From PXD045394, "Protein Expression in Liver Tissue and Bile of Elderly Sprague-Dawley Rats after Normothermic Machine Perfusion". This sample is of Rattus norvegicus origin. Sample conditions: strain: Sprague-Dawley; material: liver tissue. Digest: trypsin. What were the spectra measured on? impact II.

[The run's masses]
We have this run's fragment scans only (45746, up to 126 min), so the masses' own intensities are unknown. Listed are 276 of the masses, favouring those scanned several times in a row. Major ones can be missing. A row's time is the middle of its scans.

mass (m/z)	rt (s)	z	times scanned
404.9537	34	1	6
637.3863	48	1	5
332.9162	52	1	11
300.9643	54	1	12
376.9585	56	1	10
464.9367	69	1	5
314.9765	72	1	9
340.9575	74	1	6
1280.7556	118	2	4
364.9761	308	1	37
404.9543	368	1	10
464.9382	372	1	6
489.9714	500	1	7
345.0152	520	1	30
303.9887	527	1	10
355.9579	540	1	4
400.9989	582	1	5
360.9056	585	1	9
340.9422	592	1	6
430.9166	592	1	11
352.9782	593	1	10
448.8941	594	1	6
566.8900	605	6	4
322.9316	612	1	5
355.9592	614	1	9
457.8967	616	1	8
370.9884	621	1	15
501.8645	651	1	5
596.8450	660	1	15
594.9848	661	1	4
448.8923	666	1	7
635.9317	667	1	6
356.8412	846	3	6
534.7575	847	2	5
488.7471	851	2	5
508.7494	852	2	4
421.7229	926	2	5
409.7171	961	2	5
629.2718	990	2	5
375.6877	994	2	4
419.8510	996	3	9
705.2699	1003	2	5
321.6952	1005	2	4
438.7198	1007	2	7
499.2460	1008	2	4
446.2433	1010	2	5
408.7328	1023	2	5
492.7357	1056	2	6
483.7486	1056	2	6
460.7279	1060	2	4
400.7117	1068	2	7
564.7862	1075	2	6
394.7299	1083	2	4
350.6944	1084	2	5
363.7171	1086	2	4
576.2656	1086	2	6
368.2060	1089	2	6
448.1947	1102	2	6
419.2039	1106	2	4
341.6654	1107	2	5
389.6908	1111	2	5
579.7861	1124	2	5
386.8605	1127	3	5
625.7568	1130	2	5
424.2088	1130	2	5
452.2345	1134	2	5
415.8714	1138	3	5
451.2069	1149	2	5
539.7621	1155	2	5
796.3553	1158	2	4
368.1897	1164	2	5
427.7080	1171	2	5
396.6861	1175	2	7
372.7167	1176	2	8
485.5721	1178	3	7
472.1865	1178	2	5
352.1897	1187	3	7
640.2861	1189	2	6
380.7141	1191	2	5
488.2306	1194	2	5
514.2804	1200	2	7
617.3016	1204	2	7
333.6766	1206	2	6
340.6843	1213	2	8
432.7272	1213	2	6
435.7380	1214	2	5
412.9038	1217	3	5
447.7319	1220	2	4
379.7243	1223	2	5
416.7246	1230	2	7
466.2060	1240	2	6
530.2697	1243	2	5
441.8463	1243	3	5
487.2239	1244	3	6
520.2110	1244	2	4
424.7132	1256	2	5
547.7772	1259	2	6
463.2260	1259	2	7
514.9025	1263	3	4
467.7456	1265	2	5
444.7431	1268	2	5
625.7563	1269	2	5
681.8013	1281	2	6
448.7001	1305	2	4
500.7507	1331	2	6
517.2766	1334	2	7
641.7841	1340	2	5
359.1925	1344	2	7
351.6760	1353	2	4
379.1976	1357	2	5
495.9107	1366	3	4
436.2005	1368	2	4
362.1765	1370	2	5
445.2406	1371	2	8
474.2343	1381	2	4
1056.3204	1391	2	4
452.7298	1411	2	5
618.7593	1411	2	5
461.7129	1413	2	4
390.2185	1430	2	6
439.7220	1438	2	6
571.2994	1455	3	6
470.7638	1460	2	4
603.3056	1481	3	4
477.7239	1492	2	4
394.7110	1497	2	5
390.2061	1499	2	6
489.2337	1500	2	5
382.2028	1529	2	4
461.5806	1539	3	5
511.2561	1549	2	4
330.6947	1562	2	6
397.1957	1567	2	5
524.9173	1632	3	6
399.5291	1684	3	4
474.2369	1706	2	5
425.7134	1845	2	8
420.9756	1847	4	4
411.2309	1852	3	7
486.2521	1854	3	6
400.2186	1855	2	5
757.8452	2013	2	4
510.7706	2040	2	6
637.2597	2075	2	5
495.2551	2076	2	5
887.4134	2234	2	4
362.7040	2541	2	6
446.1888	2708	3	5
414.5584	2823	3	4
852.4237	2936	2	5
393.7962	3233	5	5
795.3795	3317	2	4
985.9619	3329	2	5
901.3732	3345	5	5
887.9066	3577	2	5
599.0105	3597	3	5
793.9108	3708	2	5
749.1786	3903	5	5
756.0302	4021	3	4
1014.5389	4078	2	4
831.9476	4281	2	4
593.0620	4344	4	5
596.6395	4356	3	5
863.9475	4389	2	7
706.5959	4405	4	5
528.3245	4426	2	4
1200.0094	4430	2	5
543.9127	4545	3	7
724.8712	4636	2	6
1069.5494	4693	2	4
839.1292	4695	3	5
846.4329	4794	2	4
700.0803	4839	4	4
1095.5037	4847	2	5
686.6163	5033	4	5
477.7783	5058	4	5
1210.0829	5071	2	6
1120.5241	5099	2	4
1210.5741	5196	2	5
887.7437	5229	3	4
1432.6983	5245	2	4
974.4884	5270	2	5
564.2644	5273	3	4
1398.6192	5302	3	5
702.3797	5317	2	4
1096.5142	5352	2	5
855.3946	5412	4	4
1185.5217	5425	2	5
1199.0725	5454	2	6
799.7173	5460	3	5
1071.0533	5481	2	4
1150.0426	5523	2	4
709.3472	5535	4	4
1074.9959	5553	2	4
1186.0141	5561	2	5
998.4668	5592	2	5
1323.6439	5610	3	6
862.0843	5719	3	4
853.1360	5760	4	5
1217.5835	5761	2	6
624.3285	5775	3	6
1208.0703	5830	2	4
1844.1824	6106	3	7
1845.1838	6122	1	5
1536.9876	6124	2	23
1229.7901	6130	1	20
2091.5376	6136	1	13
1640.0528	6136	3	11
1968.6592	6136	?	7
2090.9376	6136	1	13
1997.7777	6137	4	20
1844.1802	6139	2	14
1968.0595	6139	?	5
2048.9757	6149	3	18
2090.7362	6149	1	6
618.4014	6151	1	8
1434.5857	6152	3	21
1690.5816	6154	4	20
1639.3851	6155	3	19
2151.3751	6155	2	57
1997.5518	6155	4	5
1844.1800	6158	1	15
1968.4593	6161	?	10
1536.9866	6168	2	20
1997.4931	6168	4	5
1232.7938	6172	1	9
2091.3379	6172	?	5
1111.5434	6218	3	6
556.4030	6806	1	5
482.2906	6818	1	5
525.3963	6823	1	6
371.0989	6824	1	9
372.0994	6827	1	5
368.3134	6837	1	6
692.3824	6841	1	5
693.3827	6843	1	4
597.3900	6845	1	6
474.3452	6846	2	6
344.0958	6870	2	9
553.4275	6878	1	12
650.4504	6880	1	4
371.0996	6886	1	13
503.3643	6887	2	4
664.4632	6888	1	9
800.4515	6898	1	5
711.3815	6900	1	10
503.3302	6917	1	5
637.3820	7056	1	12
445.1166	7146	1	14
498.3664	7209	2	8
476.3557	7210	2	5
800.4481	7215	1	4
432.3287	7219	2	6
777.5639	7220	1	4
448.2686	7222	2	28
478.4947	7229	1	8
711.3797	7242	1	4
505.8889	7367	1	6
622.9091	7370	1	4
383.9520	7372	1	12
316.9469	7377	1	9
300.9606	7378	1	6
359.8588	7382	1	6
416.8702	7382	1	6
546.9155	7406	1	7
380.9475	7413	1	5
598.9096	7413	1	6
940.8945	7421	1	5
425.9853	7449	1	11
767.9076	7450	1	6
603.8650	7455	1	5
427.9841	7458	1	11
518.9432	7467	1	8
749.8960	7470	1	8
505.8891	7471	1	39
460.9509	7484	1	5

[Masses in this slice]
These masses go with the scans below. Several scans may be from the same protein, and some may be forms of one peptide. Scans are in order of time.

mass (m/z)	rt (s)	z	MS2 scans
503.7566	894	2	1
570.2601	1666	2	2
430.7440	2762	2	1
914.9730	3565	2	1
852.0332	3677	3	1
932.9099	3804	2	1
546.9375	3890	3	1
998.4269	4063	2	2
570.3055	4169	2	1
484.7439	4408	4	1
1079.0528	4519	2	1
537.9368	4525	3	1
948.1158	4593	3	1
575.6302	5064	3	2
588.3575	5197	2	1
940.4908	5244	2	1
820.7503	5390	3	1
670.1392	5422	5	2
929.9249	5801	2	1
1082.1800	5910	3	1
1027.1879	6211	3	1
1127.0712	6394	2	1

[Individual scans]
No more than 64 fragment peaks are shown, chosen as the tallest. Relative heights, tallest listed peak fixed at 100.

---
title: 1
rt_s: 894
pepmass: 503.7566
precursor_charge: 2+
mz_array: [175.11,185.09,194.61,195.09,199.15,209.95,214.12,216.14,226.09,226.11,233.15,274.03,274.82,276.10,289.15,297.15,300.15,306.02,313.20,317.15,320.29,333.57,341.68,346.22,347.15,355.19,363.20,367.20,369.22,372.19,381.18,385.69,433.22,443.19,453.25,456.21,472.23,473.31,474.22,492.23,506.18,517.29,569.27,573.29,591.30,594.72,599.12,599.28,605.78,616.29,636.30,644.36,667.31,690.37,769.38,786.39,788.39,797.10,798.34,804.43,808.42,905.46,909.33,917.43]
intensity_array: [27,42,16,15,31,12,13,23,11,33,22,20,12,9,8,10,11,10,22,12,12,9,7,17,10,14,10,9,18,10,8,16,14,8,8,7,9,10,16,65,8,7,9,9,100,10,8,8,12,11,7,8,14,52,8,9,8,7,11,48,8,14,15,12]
Peptide matches: {"TTNVVEESK": "almost certain, 98%"}
Protein: High mobility group nucleosome-binding domain-containing protein 5 (Hmgn5, B4F777)
What each peak is:
mz,ion
185.09,b2-H2O
216.14,y2-H2O
289.15,a3
317.15,b3
474.22,y4-H2O
492.23,y4
573.29,y5-H2O
591.30,y5
690.37,y6
786.39,y7-H2O
804.43,y7
905.46,y8

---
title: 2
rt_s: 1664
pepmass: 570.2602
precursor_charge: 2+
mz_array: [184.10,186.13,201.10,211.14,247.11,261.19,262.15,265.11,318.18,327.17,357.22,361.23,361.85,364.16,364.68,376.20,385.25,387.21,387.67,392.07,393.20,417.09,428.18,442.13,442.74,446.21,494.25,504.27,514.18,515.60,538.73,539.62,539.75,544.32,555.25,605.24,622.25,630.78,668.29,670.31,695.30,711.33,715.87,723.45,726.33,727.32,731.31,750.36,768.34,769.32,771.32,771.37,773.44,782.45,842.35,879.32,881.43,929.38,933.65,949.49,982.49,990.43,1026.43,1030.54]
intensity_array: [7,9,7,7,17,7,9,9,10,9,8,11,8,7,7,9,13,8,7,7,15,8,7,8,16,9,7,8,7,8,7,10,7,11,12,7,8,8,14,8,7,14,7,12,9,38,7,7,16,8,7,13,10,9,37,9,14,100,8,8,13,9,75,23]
Peptide matches: {"IPSDGNYSMR": "almost certain, 99%"}
Protein: Aromatic-L-amino-acid decarboxylase (Ddc, P14173)
What each peak is:
mz,ion
211.14,b2
364.16,y6++
393.20,y3
670.31,y5
727.32,y6
842.35,y7
929.38,y8
1026.43,y9

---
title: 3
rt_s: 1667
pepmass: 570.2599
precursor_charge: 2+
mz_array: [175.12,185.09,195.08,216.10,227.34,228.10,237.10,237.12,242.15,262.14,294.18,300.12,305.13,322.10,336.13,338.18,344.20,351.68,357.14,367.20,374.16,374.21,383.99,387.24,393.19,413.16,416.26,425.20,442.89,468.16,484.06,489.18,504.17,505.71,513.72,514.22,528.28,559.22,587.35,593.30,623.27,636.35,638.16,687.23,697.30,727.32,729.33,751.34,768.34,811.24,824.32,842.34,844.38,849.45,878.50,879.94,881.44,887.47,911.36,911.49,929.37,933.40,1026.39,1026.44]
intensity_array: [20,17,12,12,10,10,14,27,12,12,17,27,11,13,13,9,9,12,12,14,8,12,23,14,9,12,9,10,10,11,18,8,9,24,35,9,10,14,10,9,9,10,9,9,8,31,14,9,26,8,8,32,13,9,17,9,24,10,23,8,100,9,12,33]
Same precursor as scan 2 and at about the same time. Recurring here: that scan's y3, y6, y7, y8 and y9.
Peptide matches: {"IPSDGNYSMR": "almost certain, 99%"}
Protein: Aromatic-L-amino-acid decarboxylase (Ddc, P14173)
What each peak is:
mz,ion
300.12,internal PSD
357.14,internal PSDG
393.19,y3
413.16,y7-NH3++
513.72,y9++
727.32,y6
729.33,b7-H2O
824.32,y7-H2O
842.34,y7
911.36,y8-H2O
929.37,y8
1026.44,y9

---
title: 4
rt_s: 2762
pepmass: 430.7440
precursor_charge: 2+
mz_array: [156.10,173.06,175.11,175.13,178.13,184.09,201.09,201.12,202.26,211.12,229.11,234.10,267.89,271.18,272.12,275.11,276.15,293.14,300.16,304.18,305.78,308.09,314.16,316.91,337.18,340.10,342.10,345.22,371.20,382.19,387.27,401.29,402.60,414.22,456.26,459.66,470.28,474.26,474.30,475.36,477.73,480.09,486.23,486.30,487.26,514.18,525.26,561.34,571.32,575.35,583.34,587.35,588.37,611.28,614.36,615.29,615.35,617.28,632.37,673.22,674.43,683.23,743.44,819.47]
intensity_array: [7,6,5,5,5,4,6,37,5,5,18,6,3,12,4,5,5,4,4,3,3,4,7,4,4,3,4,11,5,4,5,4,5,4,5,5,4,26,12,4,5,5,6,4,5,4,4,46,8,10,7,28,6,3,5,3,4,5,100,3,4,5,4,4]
Peptide matches: {"DLASSVLR": "highly likely, 95%"}
Protein: Aromatic-L-amino-acid decarboxylase (Ddc, P14173)
What each peak is:
mz,ion
201.12,a2
229.11,b2
271.18,y2-NH3
300.16,b3
387.27,y3
474.30,y4
561.34,y5
614.36,y6-H2O
615.35,y6-NH3
632.37,y6

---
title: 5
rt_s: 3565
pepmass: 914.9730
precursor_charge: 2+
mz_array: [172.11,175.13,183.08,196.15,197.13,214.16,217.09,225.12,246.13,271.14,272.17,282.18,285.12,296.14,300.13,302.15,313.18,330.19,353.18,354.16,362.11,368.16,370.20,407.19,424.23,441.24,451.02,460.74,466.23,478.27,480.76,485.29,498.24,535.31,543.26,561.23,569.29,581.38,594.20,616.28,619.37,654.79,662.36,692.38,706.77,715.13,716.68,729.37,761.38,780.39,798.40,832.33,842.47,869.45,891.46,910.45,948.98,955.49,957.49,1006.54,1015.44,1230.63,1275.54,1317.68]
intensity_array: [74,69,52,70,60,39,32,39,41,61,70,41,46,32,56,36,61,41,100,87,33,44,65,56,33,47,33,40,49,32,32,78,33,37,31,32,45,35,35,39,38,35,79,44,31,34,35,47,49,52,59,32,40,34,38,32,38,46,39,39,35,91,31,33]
Peptide matches: {"QLQAASPELTQAALMEK": "highly likely, 90%"}
Protein: Aromatic-L-amino-acid decarboxylase (Ddc, P14173)
What each peak is:
mz,ion
214.16,a2
225.12,b2-NH3
313.18,internal LQA
353.18,b3-NH3
370.20,b3
407.19,y3
424.23,b4-NH3
441.24,b4
662.36,y6
891.46,y8
1230.63,y11
1317.68,y12

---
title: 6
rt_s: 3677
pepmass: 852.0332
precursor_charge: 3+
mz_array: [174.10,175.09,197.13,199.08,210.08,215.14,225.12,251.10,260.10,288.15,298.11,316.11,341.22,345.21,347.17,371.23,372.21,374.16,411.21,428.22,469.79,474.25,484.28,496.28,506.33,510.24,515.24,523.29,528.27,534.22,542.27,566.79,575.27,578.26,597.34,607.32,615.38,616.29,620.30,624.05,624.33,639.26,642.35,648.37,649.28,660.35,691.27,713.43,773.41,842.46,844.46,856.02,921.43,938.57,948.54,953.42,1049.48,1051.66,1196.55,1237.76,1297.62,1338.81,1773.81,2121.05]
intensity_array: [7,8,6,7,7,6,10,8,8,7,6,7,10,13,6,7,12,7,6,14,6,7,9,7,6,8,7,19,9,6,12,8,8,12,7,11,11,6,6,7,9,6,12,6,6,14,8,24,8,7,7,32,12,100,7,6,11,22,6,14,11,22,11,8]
Peptide matches: {"MAGNEFMGFSNATFQSEKETGDR": "highly likely, 90%"}
Protein: Glutaminase liver isoform, mitochondrial (Gls2, P28492)
What each peak is:
mz,ion
175.09,a2
260.10,b3
347.17,y3
921.43,y8
1049.48,y9
1196.55,y10
1297.62,y11
1773.81,y16

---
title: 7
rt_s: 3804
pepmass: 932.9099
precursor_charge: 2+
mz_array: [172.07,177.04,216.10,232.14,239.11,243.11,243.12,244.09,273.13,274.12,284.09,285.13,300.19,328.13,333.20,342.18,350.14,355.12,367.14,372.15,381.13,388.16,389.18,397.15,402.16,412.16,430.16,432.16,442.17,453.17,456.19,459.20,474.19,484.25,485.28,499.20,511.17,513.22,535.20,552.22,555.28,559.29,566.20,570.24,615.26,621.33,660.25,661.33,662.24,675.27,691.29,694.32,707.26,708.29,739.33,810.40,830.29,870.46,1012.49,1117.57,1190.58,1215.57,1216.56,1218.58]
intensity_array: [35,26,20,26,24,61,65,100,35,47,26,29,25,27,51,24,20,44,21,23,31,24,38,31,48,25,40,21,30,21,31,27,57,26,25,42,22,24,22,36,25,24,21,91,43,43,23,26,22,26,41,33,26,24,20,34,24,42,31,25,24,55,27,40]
Peptide matches: {"AGNEFMGFSNATFQSEK": "about even, 55%", "other": "about even, 45%"}
Protein: Glutaminase liver isoform, mitochondrial (Gls2, P28492), if the peptide is right
What each peak is:
mz,ion
243.11,b3
372.15,b4
810.40,y7
1215.57,y11

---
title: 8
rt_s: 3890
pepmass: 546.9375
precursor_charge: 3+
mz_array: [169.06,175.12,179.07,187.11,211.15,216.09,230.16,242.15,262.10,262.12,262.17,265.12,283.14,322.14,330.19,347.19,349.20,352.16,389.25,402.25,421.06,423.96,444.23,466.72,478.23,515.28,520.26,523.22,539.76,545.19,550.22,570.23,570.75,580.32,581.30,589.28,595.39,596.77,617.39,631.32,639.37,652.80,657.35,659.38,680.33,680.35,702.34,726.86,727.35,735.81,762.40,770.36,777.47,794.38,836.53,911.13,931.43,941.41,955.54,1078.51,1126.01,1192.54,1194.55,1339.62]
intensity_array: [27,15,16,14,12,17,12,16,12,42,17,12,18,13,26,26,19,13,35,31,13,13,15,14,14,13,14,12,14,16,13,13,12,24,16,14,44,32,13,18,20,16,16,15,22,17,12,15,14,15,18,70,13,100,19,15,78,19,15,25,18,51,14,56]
Peptide matches: {"VSLFNFHNYDNLR": "almost certain, 99%"}
Protein: Glutaminase liver isoform, mitochondrial (Gls2, P28492)
What each peak is:
mz,ion
175.12,y1
187.11,b2
402.25,y3
539.76,y8++
596.77,y9++
680.33,y5
726.86,y11++
770.36,y12++
794.38,y6
931.43,y7
1078.51,y8
1192.54,y9
1339.62,y10

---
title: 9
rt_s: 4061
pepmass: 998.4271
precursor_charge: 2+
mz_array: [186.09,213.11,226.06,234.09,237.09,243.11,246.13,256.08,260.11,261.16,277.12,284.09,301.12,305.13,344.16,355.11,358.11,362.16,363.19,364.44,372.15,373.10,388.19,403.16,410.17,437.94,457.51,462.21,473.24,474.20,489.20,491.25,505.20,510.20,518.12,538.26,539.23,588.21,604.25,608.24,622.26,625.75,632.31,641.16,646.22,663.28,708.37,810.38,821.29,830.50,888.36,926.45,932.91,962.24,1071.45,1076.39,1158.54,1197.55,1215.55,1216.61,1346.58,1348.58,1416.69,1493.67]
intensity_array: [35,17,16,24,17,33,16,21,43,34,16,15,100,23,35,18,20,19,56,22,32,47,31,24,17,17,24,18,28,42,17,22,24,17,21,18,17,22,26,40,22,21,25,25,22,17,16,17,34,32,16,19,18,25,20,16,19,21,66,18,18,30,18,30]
Relative to scan 6, this peptide measures about 558.24 Da lighter. Shared peaks include scan 6's b3. Shifted by that mass: that scan's y8 to 363.19 (y3 here), y9 to 491.25 (y4 here), y16 to 1215.55 (y11 here).
Peptide matches: {"MAGNEFMGFSNATFQSEK": "almost certain, 99%"}
Protein: Glutaminase liver isoform, mitochondrial (Gls2, P28492)
What each peak is:
mz,ion
260.11,b3
301.12,internal GNE
363.19,y3
473.24,y4-H2O
491.25,y4
810.38,y7
821.29,b8-NH3
932.91,y17++
1158.54,y10
1197.55,y11-H2O
1215.55,y11
1346.58,y12
1493.67,y13

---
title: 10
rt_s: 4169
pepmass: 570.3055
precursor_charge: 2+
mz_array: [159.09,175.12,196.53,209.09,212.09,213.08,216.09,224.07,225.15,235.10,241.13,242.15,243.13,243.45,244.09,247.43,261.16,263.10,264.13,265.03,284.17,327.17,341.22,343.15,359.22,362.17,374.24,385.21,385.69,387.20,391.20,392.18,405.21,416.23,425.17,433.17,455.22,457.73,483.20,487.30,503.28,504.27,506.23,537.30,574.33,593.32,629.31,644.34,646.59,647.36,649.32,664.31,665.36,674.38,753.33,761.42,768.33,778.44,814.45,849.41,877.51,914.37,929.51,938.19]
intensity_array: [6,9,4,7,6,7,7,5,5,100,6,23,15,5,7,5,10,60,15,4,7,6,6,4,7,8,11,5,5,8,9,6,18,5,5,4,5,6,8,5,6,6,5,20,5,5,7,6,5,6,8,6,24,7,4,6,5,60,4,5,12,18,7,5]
Peptide matches: {"DFVLQYLNK": "almost certain, 99%"}
Protein: Glutaminase liver isoform, mitochondrial (Gls2, P28492)
What each peak is:
mz,ion
235.10,a2
242.15,internal LQ
261.16,y2
263.10,b2
362.17,b3
374.24,y3
391.20,internal YLN
537.30,y4
665.36,y5
761.42,y6-NH3
778.44,y6
877.51,y7

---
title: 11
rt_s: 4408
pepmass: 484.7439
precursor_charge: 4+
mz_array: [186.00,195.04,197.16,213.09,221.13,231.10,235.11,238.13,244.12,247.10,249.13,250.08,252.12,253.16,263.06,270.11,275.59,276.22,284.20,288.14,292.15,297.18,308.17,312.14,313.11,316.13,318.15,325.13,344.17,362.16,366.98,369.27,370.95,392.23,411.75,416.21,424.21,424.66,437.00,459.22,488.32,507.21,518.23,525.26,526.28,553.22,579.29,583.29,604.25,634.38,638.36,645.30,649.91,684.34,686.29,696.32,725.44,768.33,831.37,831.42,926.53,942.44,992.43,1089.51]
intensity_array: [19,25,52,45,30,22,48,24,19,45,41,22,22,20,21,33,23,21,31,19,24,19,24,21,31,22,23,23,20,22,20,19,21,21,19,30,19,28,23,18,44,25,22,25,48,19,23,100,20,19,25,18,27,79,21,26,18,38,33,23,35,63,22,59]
Peptide matches: {"KFVIPDFEEFTGHVDR": "highly likely, 90%"}
Protein: Glutaminase liver isoform, mitochondrial (Gls2, P28492)
What each peak is:
mz,ion
292.15,y5++
416.21,y7++
488.32,b4
507.21,internal EEFT
526.28,y4
583.29,y5
684.34,y6
831.42,y7
942.44,y8-H2O
1089.51,y9

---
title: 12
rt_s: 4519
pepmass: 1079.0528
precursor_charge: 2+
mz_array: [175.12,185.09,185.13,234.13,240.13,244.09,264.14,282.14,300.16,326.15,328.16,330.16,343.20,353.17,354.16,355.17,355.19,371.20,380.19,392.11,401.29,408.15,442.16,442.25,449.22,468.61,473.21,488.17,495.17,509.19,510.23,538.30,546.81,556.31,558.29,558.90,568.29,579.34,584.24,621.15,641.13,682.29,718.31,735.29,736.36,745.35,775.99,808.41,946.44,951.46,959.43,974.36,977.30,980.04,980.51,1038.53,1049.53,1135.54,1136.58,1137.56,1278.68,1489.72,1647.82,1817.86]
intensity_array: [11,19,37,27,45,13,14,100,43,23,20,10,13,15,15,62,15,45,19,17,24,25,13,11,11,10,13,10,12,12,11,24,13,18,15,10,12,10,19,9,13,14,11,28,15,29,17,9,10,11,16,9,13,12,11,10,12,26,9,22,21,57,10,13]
Peptide matches: {"ALIPTTAPQEPETYEDIIR": "highly likely, 90%"}
Protein: Aromatic-L-amino-acid decarboxylase (Ddc, P14173)
What each peak is:
mz,ion
175.12,y1
185.13,b2
401.29,y3
568.29,y9++
579.34,b6-H2O
736.36,y12-H2O++
745.35,y12++
808.41,y6
1489.72,y12

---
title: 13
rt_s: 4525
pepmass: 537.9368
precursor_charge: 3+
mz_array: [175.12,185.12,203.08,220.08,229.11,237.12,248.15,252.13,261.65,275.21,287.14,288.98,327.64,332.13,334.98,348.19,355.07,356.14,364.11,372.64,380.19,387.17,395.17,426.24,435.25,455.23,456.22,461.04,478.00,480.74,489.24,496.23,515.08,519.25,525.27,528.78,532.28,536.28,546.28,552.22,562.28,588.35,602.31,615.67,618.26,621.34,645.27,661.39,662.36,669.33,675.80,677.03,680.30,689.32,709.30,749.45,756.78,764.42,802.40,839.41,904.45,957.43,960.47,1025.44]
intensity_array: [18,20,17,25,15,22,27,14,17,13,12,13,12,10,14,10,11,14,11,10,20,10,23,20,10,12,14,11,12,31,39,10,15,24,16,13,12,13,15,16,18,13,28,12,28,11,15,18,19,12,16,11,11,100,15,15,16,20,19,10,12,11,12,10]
Peptide matches: {"GDLLFYTIAEGQER": "highly likely, 85%", "other": "less likely, 15%"}
Protein: Glutaminase liver isoform, mitochondrial (Gls2, P28492)
What each peak is:
mz,ion
175.12,y1
489.24,y4
546.28,b5
689.32,y6
802.40,y7

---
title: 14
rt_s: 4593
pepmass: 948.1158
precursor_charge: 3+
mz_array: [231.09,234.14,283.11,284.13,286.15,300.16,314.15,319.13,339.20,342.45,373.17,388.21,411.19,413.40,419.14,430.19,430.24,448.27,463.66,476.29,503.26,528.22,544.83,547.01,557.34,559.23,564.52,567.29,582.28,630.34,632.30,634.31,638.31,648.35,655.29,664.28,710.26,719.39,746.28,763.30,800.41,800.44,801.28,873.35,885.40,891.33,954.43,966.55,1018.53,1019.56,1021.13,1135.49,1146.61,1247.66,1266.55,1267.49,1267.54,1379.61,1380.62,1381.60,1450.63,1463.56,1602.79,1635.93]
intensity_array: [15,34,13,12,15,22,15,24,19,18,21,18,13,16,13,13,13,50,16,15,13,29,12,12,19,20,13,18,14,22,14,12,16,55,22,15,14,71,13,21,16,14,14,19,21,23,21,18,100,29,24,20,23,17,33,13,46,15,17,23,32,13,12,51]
Peptide matches: {"LLQDYHDSYMLSETQAEVAAETLSK": "highly likely, 90%"}
Protein: Glutaminase liver isoform, mitochondrial (Gls2, P28492)
What each peak is:
mz,ion
234.14,y2
373.17,internal AAET
430.19,internal ETQA
448.27,y4
630.34,y6-H2O
648.35,y6
719.39,y7
800.44,y8-H2O
885.40,b7
954.43,b8-H2O
1018.53,y10
1135.49,b9
1146.61,y11
1247.66,y12
1266.55,b10
1379.61,b11
1380.62,b11 isotope

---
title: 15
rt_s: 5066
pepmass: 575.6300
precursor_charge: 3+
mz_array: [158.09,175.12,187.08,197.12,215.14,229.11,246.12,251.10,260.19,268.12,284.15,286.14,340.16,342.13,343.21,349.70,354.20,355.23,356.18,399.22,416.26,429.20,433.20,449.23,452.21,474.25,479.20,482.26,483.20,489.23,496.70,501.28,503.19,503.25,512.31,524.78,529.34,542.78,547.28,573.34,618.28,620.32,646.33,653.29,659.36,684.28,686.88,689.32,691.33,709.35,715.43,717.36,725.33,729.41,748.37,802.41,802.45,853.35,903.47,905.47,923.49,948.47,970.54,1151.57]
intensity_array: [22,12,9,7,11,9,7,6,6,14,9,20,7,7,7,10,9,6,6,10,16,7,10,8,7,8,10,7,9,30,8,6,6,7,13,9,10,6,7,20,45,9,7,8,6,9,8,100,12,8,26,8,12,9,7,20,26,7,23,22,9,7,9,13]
Against scan 13, this peptide measures about 113.08 Da heavier. Shared peaks include scan 13's y1, y4, y6 and y7. Moved by the same mass: that scan's b5 to 659.36 (b6 here).
Peptide matches: {"LGDLLFYTIAEGQER": "almost certain, 99%"}
Protein: Glutaminase liver isoform, mitochondrial (Gls2, P28492)
What each peak is:
mz,ion
175.12,y1
286.14,b3
399.22,b4
489.23,y4
512.31,b5
618.28,y5
659.36,b6
689.32,y6
802.41,y7
903.47,y8
905.47,b8-H2O
923.49,b8

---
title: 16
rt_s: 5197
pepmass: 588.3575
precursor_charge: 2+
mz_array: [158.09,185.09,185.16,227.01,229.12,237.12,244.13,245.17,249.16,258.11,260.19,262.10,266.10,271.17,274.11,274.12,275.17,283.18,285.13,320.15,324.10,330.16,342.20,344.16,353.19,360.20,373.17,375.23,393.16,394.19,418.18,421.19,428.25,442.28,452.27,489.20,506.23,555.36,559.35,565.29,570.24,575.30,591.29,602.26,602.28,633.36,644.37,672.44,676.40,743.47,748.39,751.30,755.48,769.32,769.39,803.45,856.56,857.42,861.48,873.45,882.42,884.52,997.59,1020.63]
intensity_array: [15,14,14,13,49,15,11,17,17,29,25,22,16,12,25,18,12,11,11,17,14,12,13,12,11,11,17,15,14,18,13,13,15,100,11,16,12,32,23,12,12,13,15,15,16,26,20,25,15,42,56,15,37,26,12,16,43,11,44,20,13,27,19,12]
Peptide matches: {"GVYLALLASLR": "highly likely, 90%"}
Protein: SKI2 subunit of superkiller complex (Skic2, A0ABK0KVJ4)
What each peak is:
mz,ion
158.09,y1-NH3
271.17,y2-NH3
320.15,b3
375.23,y3
559.35,y5
672.44,y6
743.47,y7
856.56,y8

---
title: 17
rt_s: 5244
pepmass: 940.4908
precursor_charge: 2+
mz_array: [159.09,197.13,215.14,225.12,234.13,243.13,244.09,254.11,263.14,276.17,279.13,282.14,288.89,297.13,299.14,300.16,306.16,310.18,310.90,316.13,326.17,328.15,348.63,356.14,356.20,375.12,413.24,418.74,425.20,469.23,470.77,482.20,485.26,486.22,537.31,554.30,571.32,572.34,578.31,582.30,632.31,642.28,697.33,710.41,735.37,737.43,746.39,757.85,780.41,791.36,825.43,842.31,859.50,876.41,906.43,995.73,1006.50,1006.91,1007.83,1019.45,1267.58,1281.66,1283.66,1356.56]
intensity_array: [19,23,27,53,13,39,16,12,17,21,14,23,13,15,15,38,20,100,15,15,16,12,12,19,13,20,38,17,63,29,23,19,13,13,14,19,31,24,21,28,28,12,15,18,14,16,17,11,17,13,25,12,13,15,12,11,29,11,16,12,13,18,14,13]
Peptide matches: {"EIGLWFKPEELIDYK": "almost certain, 99%"}
Protein: Nucleoside diphosphate kinase B (Nme2, P19804)
What each peak is:
mz,ion
159.09,imm(W)
215.14,a2
225.12,b2-H2O
243.13,b2
282.14,b3-H2O
300.16,b3
310.18,y2
356.14,internal PEE
413.24,b4
425.20,y3
469.23,internal PEEL
485.26,internal EELI
746.39,b6
780.41,y6
1006.50,y8
1281.66,y10

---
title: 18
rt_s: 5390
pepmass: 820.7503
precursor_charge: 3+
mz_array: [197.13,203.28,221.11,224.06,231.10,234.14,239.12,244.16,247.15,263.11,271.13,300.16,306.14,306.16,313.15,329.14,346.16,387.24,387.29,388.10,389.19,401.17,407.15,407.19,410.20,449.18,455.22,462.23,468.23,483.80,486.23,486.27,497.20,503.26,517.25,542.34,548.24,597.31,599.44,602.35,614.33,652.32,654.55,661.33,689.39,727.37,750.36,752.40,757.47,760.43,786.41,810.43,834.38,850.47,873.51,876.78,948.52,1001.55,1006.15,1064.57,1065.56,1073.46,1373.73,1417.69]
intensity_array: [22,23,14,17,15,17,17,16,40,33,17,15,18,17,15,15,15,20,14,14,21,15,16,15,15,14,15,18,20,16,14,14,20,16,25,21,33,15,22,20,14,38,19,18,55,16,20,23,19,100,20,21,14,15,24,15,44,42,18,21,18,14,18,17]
Peptide matches: {"VFDWIEANLNEQQIASNTLVR": "highly likely, 90%"}
Protein: Eukaryotic translation initiation factor 4 gamma 1 (Eif4g1, D3ZU13)
What each peak is:
mz,ion
247.15,b2
548.24,b4
661.33,b5
689.39,y6
760.43,y7
873.51,y8

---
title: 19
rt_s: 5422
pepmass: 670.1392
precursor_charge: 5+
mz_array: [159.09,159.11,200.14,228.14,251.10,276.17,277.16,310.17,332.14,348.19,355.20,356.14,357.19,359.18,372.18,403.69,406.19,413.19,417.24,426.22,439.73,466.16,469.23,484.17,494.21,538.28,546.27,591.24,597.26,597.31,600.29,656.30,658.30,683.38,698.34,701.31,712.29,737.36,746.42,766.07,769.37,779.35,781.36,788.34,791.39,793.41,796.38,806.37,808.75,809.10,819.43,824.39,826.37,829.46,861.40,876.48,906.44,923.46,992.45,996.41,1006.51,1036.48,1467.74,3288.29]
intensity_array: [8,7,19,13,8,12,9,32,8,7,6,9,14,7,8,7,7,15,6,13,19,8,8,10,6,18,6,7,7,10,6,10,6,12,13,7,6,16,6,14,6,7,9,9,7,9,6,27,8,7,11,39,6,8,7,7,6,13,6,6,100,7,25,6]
Peptide matches: {"NIIHGSDSVESAEKEIGLWFKPEELIDYK": "highly likely, 90%"}
Protein: Nucleoside diphosphate kinase B (Nme2, P19804)
What each peak is:
mz,ion
159.09,imm(W)
200.14,a2
228.14,b2
276.17,internal FK
310.17,y2
355.20,internal KPE
356.14,internal PEE
357.19,internal GLW
403.69,b8-H2O++
469.23,internal PEEL
538.28,y4
597.26,b12-NH3++
737.36,b7
806.37,b8-H2O
808.75,y20+++
819.43,y13++
824.39,b8
906.44,b9-NH3
923.46,b9
1006.51,y8
1467.74,y11

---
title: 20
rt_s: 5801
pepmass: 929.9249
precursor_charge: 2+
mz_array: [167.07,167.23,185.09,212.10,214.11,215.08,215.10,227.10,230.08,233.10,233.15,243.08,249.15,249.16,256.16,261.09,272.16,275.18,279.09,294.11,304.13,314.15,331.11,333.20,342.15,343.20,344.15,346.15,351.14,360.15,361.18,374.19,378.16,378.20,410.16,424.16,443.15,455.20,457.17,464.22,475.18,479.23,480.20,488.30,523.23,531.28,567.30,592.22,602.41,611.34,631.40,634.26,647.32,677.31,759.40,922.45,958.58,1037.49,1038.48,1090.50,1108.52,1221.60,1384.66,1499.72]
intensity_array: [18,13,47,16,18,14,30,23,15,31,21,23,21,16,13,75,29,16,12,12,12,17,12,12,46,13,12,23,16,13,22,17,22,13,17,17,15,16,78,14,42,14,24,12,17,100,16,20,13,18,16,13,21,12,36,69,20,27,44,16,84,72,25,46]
Peptide matches: {"EMVDYIADYLDGIEGR": "almost certain, 99%"}
Protein: Aromatic-L-amino-acid decarboxylase (Ddc, P14173)
What each peak is:
mz,ion
215.10,internal VD
233.10,a2
243.08,b2-H2O
261.09,b2
279.09,internal DY
342.15,b3-H2O
344.15,y3-NH3
360.15,b3
361.18,y3
378.16,internal VDY
457.17,b4-H2O
475.18,b4
531.28,y5
759.40,y7
922.45,y8
1037.49,y9
1090.50,y10-H2O
1108.52,y10
1221.60,y11
1384.66,y12
1499.72,y13

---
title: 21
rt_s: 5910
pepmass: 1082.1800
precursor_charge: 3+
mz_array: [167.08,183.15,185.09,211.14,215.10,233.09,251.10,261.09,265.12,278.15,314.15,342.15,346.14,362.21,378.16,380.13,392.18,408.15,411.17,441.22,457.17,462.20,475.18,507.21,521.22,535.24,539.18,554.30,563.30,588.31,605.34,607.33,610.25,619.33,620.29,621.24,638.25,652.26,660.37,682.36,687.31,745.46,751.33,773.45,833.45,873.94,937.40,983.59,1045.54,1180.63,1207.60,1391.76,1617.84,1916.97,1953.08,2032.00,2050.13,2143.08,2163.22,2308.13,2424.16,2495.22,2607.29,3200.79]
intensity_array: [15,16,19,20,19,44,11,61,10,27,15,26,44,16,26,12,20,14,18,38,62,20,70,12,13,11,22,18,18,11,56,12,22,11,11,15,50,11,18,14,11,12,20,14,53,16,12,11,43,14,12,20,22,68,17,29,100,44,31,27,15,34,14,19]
Against scan 20, this peptide measures about 1385.68 Da heavier. Recurring here: scan 20's b2 and b4. Moved by the same mass: scan 20's y5 to 1916.97 (y17 here), y8 to 2308.13 (y20 here), y11 to 2607.29 (y23 here).
Peptide matches: {"EMVDYIADYLDGIEGRPVYPDVEPGYLR": "highly likely, 90%"}
Protein: Aromatic-L-amino-acid decarboxylase (Ddc, P14173)
What each peak is:
mz,ion
215.10,internal VD
233.09,a2
261.09,b2
342.15,b3-H2O
346.14,internal MVD
392.18,internal DYI
457.17,b4-H2O
475.18,b4
507.21,internal DYLD
588.31,y5-NH3
605.34,y5
610.25,a5
638.25,b5
751.33,b6
833.45,y7
873.94,y15++
937.40,b8
1045.54,y9
1617.84,y14
1916.97,y17
2032.00,y18
2308.13,y20
2607.29,y23

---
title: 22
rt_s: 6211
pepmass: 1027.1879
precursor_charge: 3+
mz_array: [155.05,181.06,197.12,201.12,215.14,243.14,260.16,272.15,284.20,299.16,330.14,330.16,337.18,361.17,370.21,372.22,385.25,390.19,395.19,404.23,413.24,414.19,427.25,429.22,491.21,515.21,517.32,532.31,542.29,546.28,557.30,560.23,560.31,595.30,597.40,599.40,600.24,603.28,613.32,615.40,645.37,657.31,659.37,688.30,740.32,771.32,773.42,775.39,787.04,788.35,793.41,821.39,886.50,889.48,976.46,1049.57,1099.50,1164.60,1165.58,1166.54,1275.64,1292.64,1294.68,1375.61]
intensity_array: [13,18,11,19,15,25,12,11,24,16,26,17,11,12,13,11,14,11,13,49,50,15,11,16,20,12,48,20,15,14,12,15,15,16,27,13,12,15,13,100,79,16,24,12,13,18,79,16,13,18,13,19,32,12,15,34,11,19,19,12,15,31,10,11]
Peptide matches: {"GLLEFVDITATNNTNAIQDYLQQLTGAR": "highly likely, 90%"}
Protein: Glutaredoxin-1 (Glrx, Q9ESH6)
What each peak is:
mz,ion
284.20,b3
330.14,internal TNN
370.21,internal LQQ
404.23,y4
413.24,b4
491.21,internal EFVD
517.32,y5
532.31,a5
542.29,b5-H2O
560.31,b5
645.37,y6
659.37,b6
773.42,y7
886.50,y8
1049.57,y9
1164.60,y10
1275.64,y11-NH3
1292.64,y11

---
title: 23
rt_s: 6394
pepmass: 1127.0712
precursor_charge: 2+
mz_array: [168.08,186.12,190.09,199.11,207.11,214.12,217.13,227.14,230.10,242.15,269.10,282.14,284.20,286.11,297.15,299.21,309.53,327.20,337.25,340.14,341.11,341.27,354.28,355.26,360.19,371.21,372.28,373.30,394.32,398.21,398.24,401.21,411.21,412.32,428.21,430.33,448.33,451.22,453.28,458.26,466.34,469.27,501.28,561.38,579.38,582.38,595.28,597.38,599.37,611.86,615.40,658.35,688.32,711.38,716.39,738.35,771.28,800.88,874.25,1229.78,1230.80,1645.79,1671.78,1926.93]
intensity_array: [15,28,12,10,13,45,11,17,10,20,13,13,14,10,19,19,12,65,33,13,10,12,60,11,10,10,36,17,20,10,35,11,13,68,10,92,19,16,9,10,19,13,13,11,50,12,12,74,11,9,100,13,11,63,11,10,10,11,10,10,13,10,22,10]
Peptide matches: {"ALAAALATAQEYSEISMEQKK": "about even, 60%", "other": "about even, 40%"}
Protein: SECIS binding protein 2-like (Secisbp2l, D4A7V0), if the peptide is right
What each peak is:
mz,ion
299.21,a4
327.20,b4
398.24,b5
1671.78,y14
1926.93,y17

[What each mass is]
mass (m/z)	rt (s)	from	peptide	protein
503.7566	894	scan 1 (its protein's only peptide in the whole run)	TTNVVEESK	Hmgn5 (rests on one peptide)
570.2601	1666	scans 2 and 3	IPSDGNYSMR	Ddc
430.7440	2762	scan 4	DLASSVLR	Ddc
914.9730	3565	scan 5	QLQAASPELTQAALMEK	Ddc
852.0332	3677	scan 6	MAGNEFMGFSNATFQSEKETGDR	Gls2
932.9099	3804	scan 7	AGNEFMGFSNATFQSEK (uncertain)	Gls2, if the peptide is right
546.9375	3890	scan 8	VSLFNFHNYDNLR	Gls2
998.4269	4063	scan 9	MAGNEFMGFSNATFQSEK	Gls2
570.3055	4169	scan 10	DFVLQYLNK	Gls2
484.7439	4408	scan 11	KFVIPDFEEFTGHVDR	Gls2
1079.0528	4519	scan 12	ALIPTTAPQEPETYEDIIR	Ddc
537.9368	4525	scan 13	GDLLFYTIAEGQER	Gls2
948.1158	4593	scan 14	LLQDYHDSYMLSETQAEVAAETLSK	Gls2
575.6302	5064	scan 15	LGDLLFYTIAEGQER	Gls2
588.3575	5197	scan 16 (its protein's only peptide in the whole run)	GVYLALLASLR	Skic2 (rests on one peptide)
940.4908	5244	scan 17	EIGLWFKPEELIDYK	Nme2
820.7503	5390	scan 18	VFDWIEANLNEQQIASNTLVR	Eif4g1
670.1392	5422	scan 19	NIIHGSDSVESAEKEIGLWFKPEELIDYK	Nme2
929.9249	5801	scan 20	EMVDYIADYLDGIEGR	Ddc
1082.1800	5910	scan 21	EMVDYIADYLDGIEGRPVYPDVEPGYLR	Ddc
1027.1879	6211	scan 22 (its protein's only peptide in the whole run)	GLLEFVDITATNNTNAIQDYLQQLTGAR	Glrx (rests on one peptide)
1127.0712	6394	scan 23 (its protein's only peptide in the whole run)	ALAAALATAQEYSEISMEQKK (uncertain)	Secisbp2l, if the peptide is right (rests on one peptide)

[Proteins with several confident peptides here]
- Scans 2, 3, 4, 5, 12, 20 and 21: 6 peptides of Aromatic-L-amino-acid decarboxylase (Ddc, P14173). These scans cover residues 12-58, 166-182, 209-218 and 469-476 of its 480 residues.
- Scans 6, 8, 9, 10, 11, 13, 14 and 15: 8 peptides of Glutaminase liver isoform, mitochondrial (Gls2, P28492). These scans cover residues 72-86, 151-166, 289-320, 455-467 and 571-595 of its 602 residues. Scan 7 may belong here too.
- Scans 17 and 19: 2 peptides of Nucleoside diphosphate kinase B (Nme2, P19804). These scans cover residues 115-143 of its 152 residues.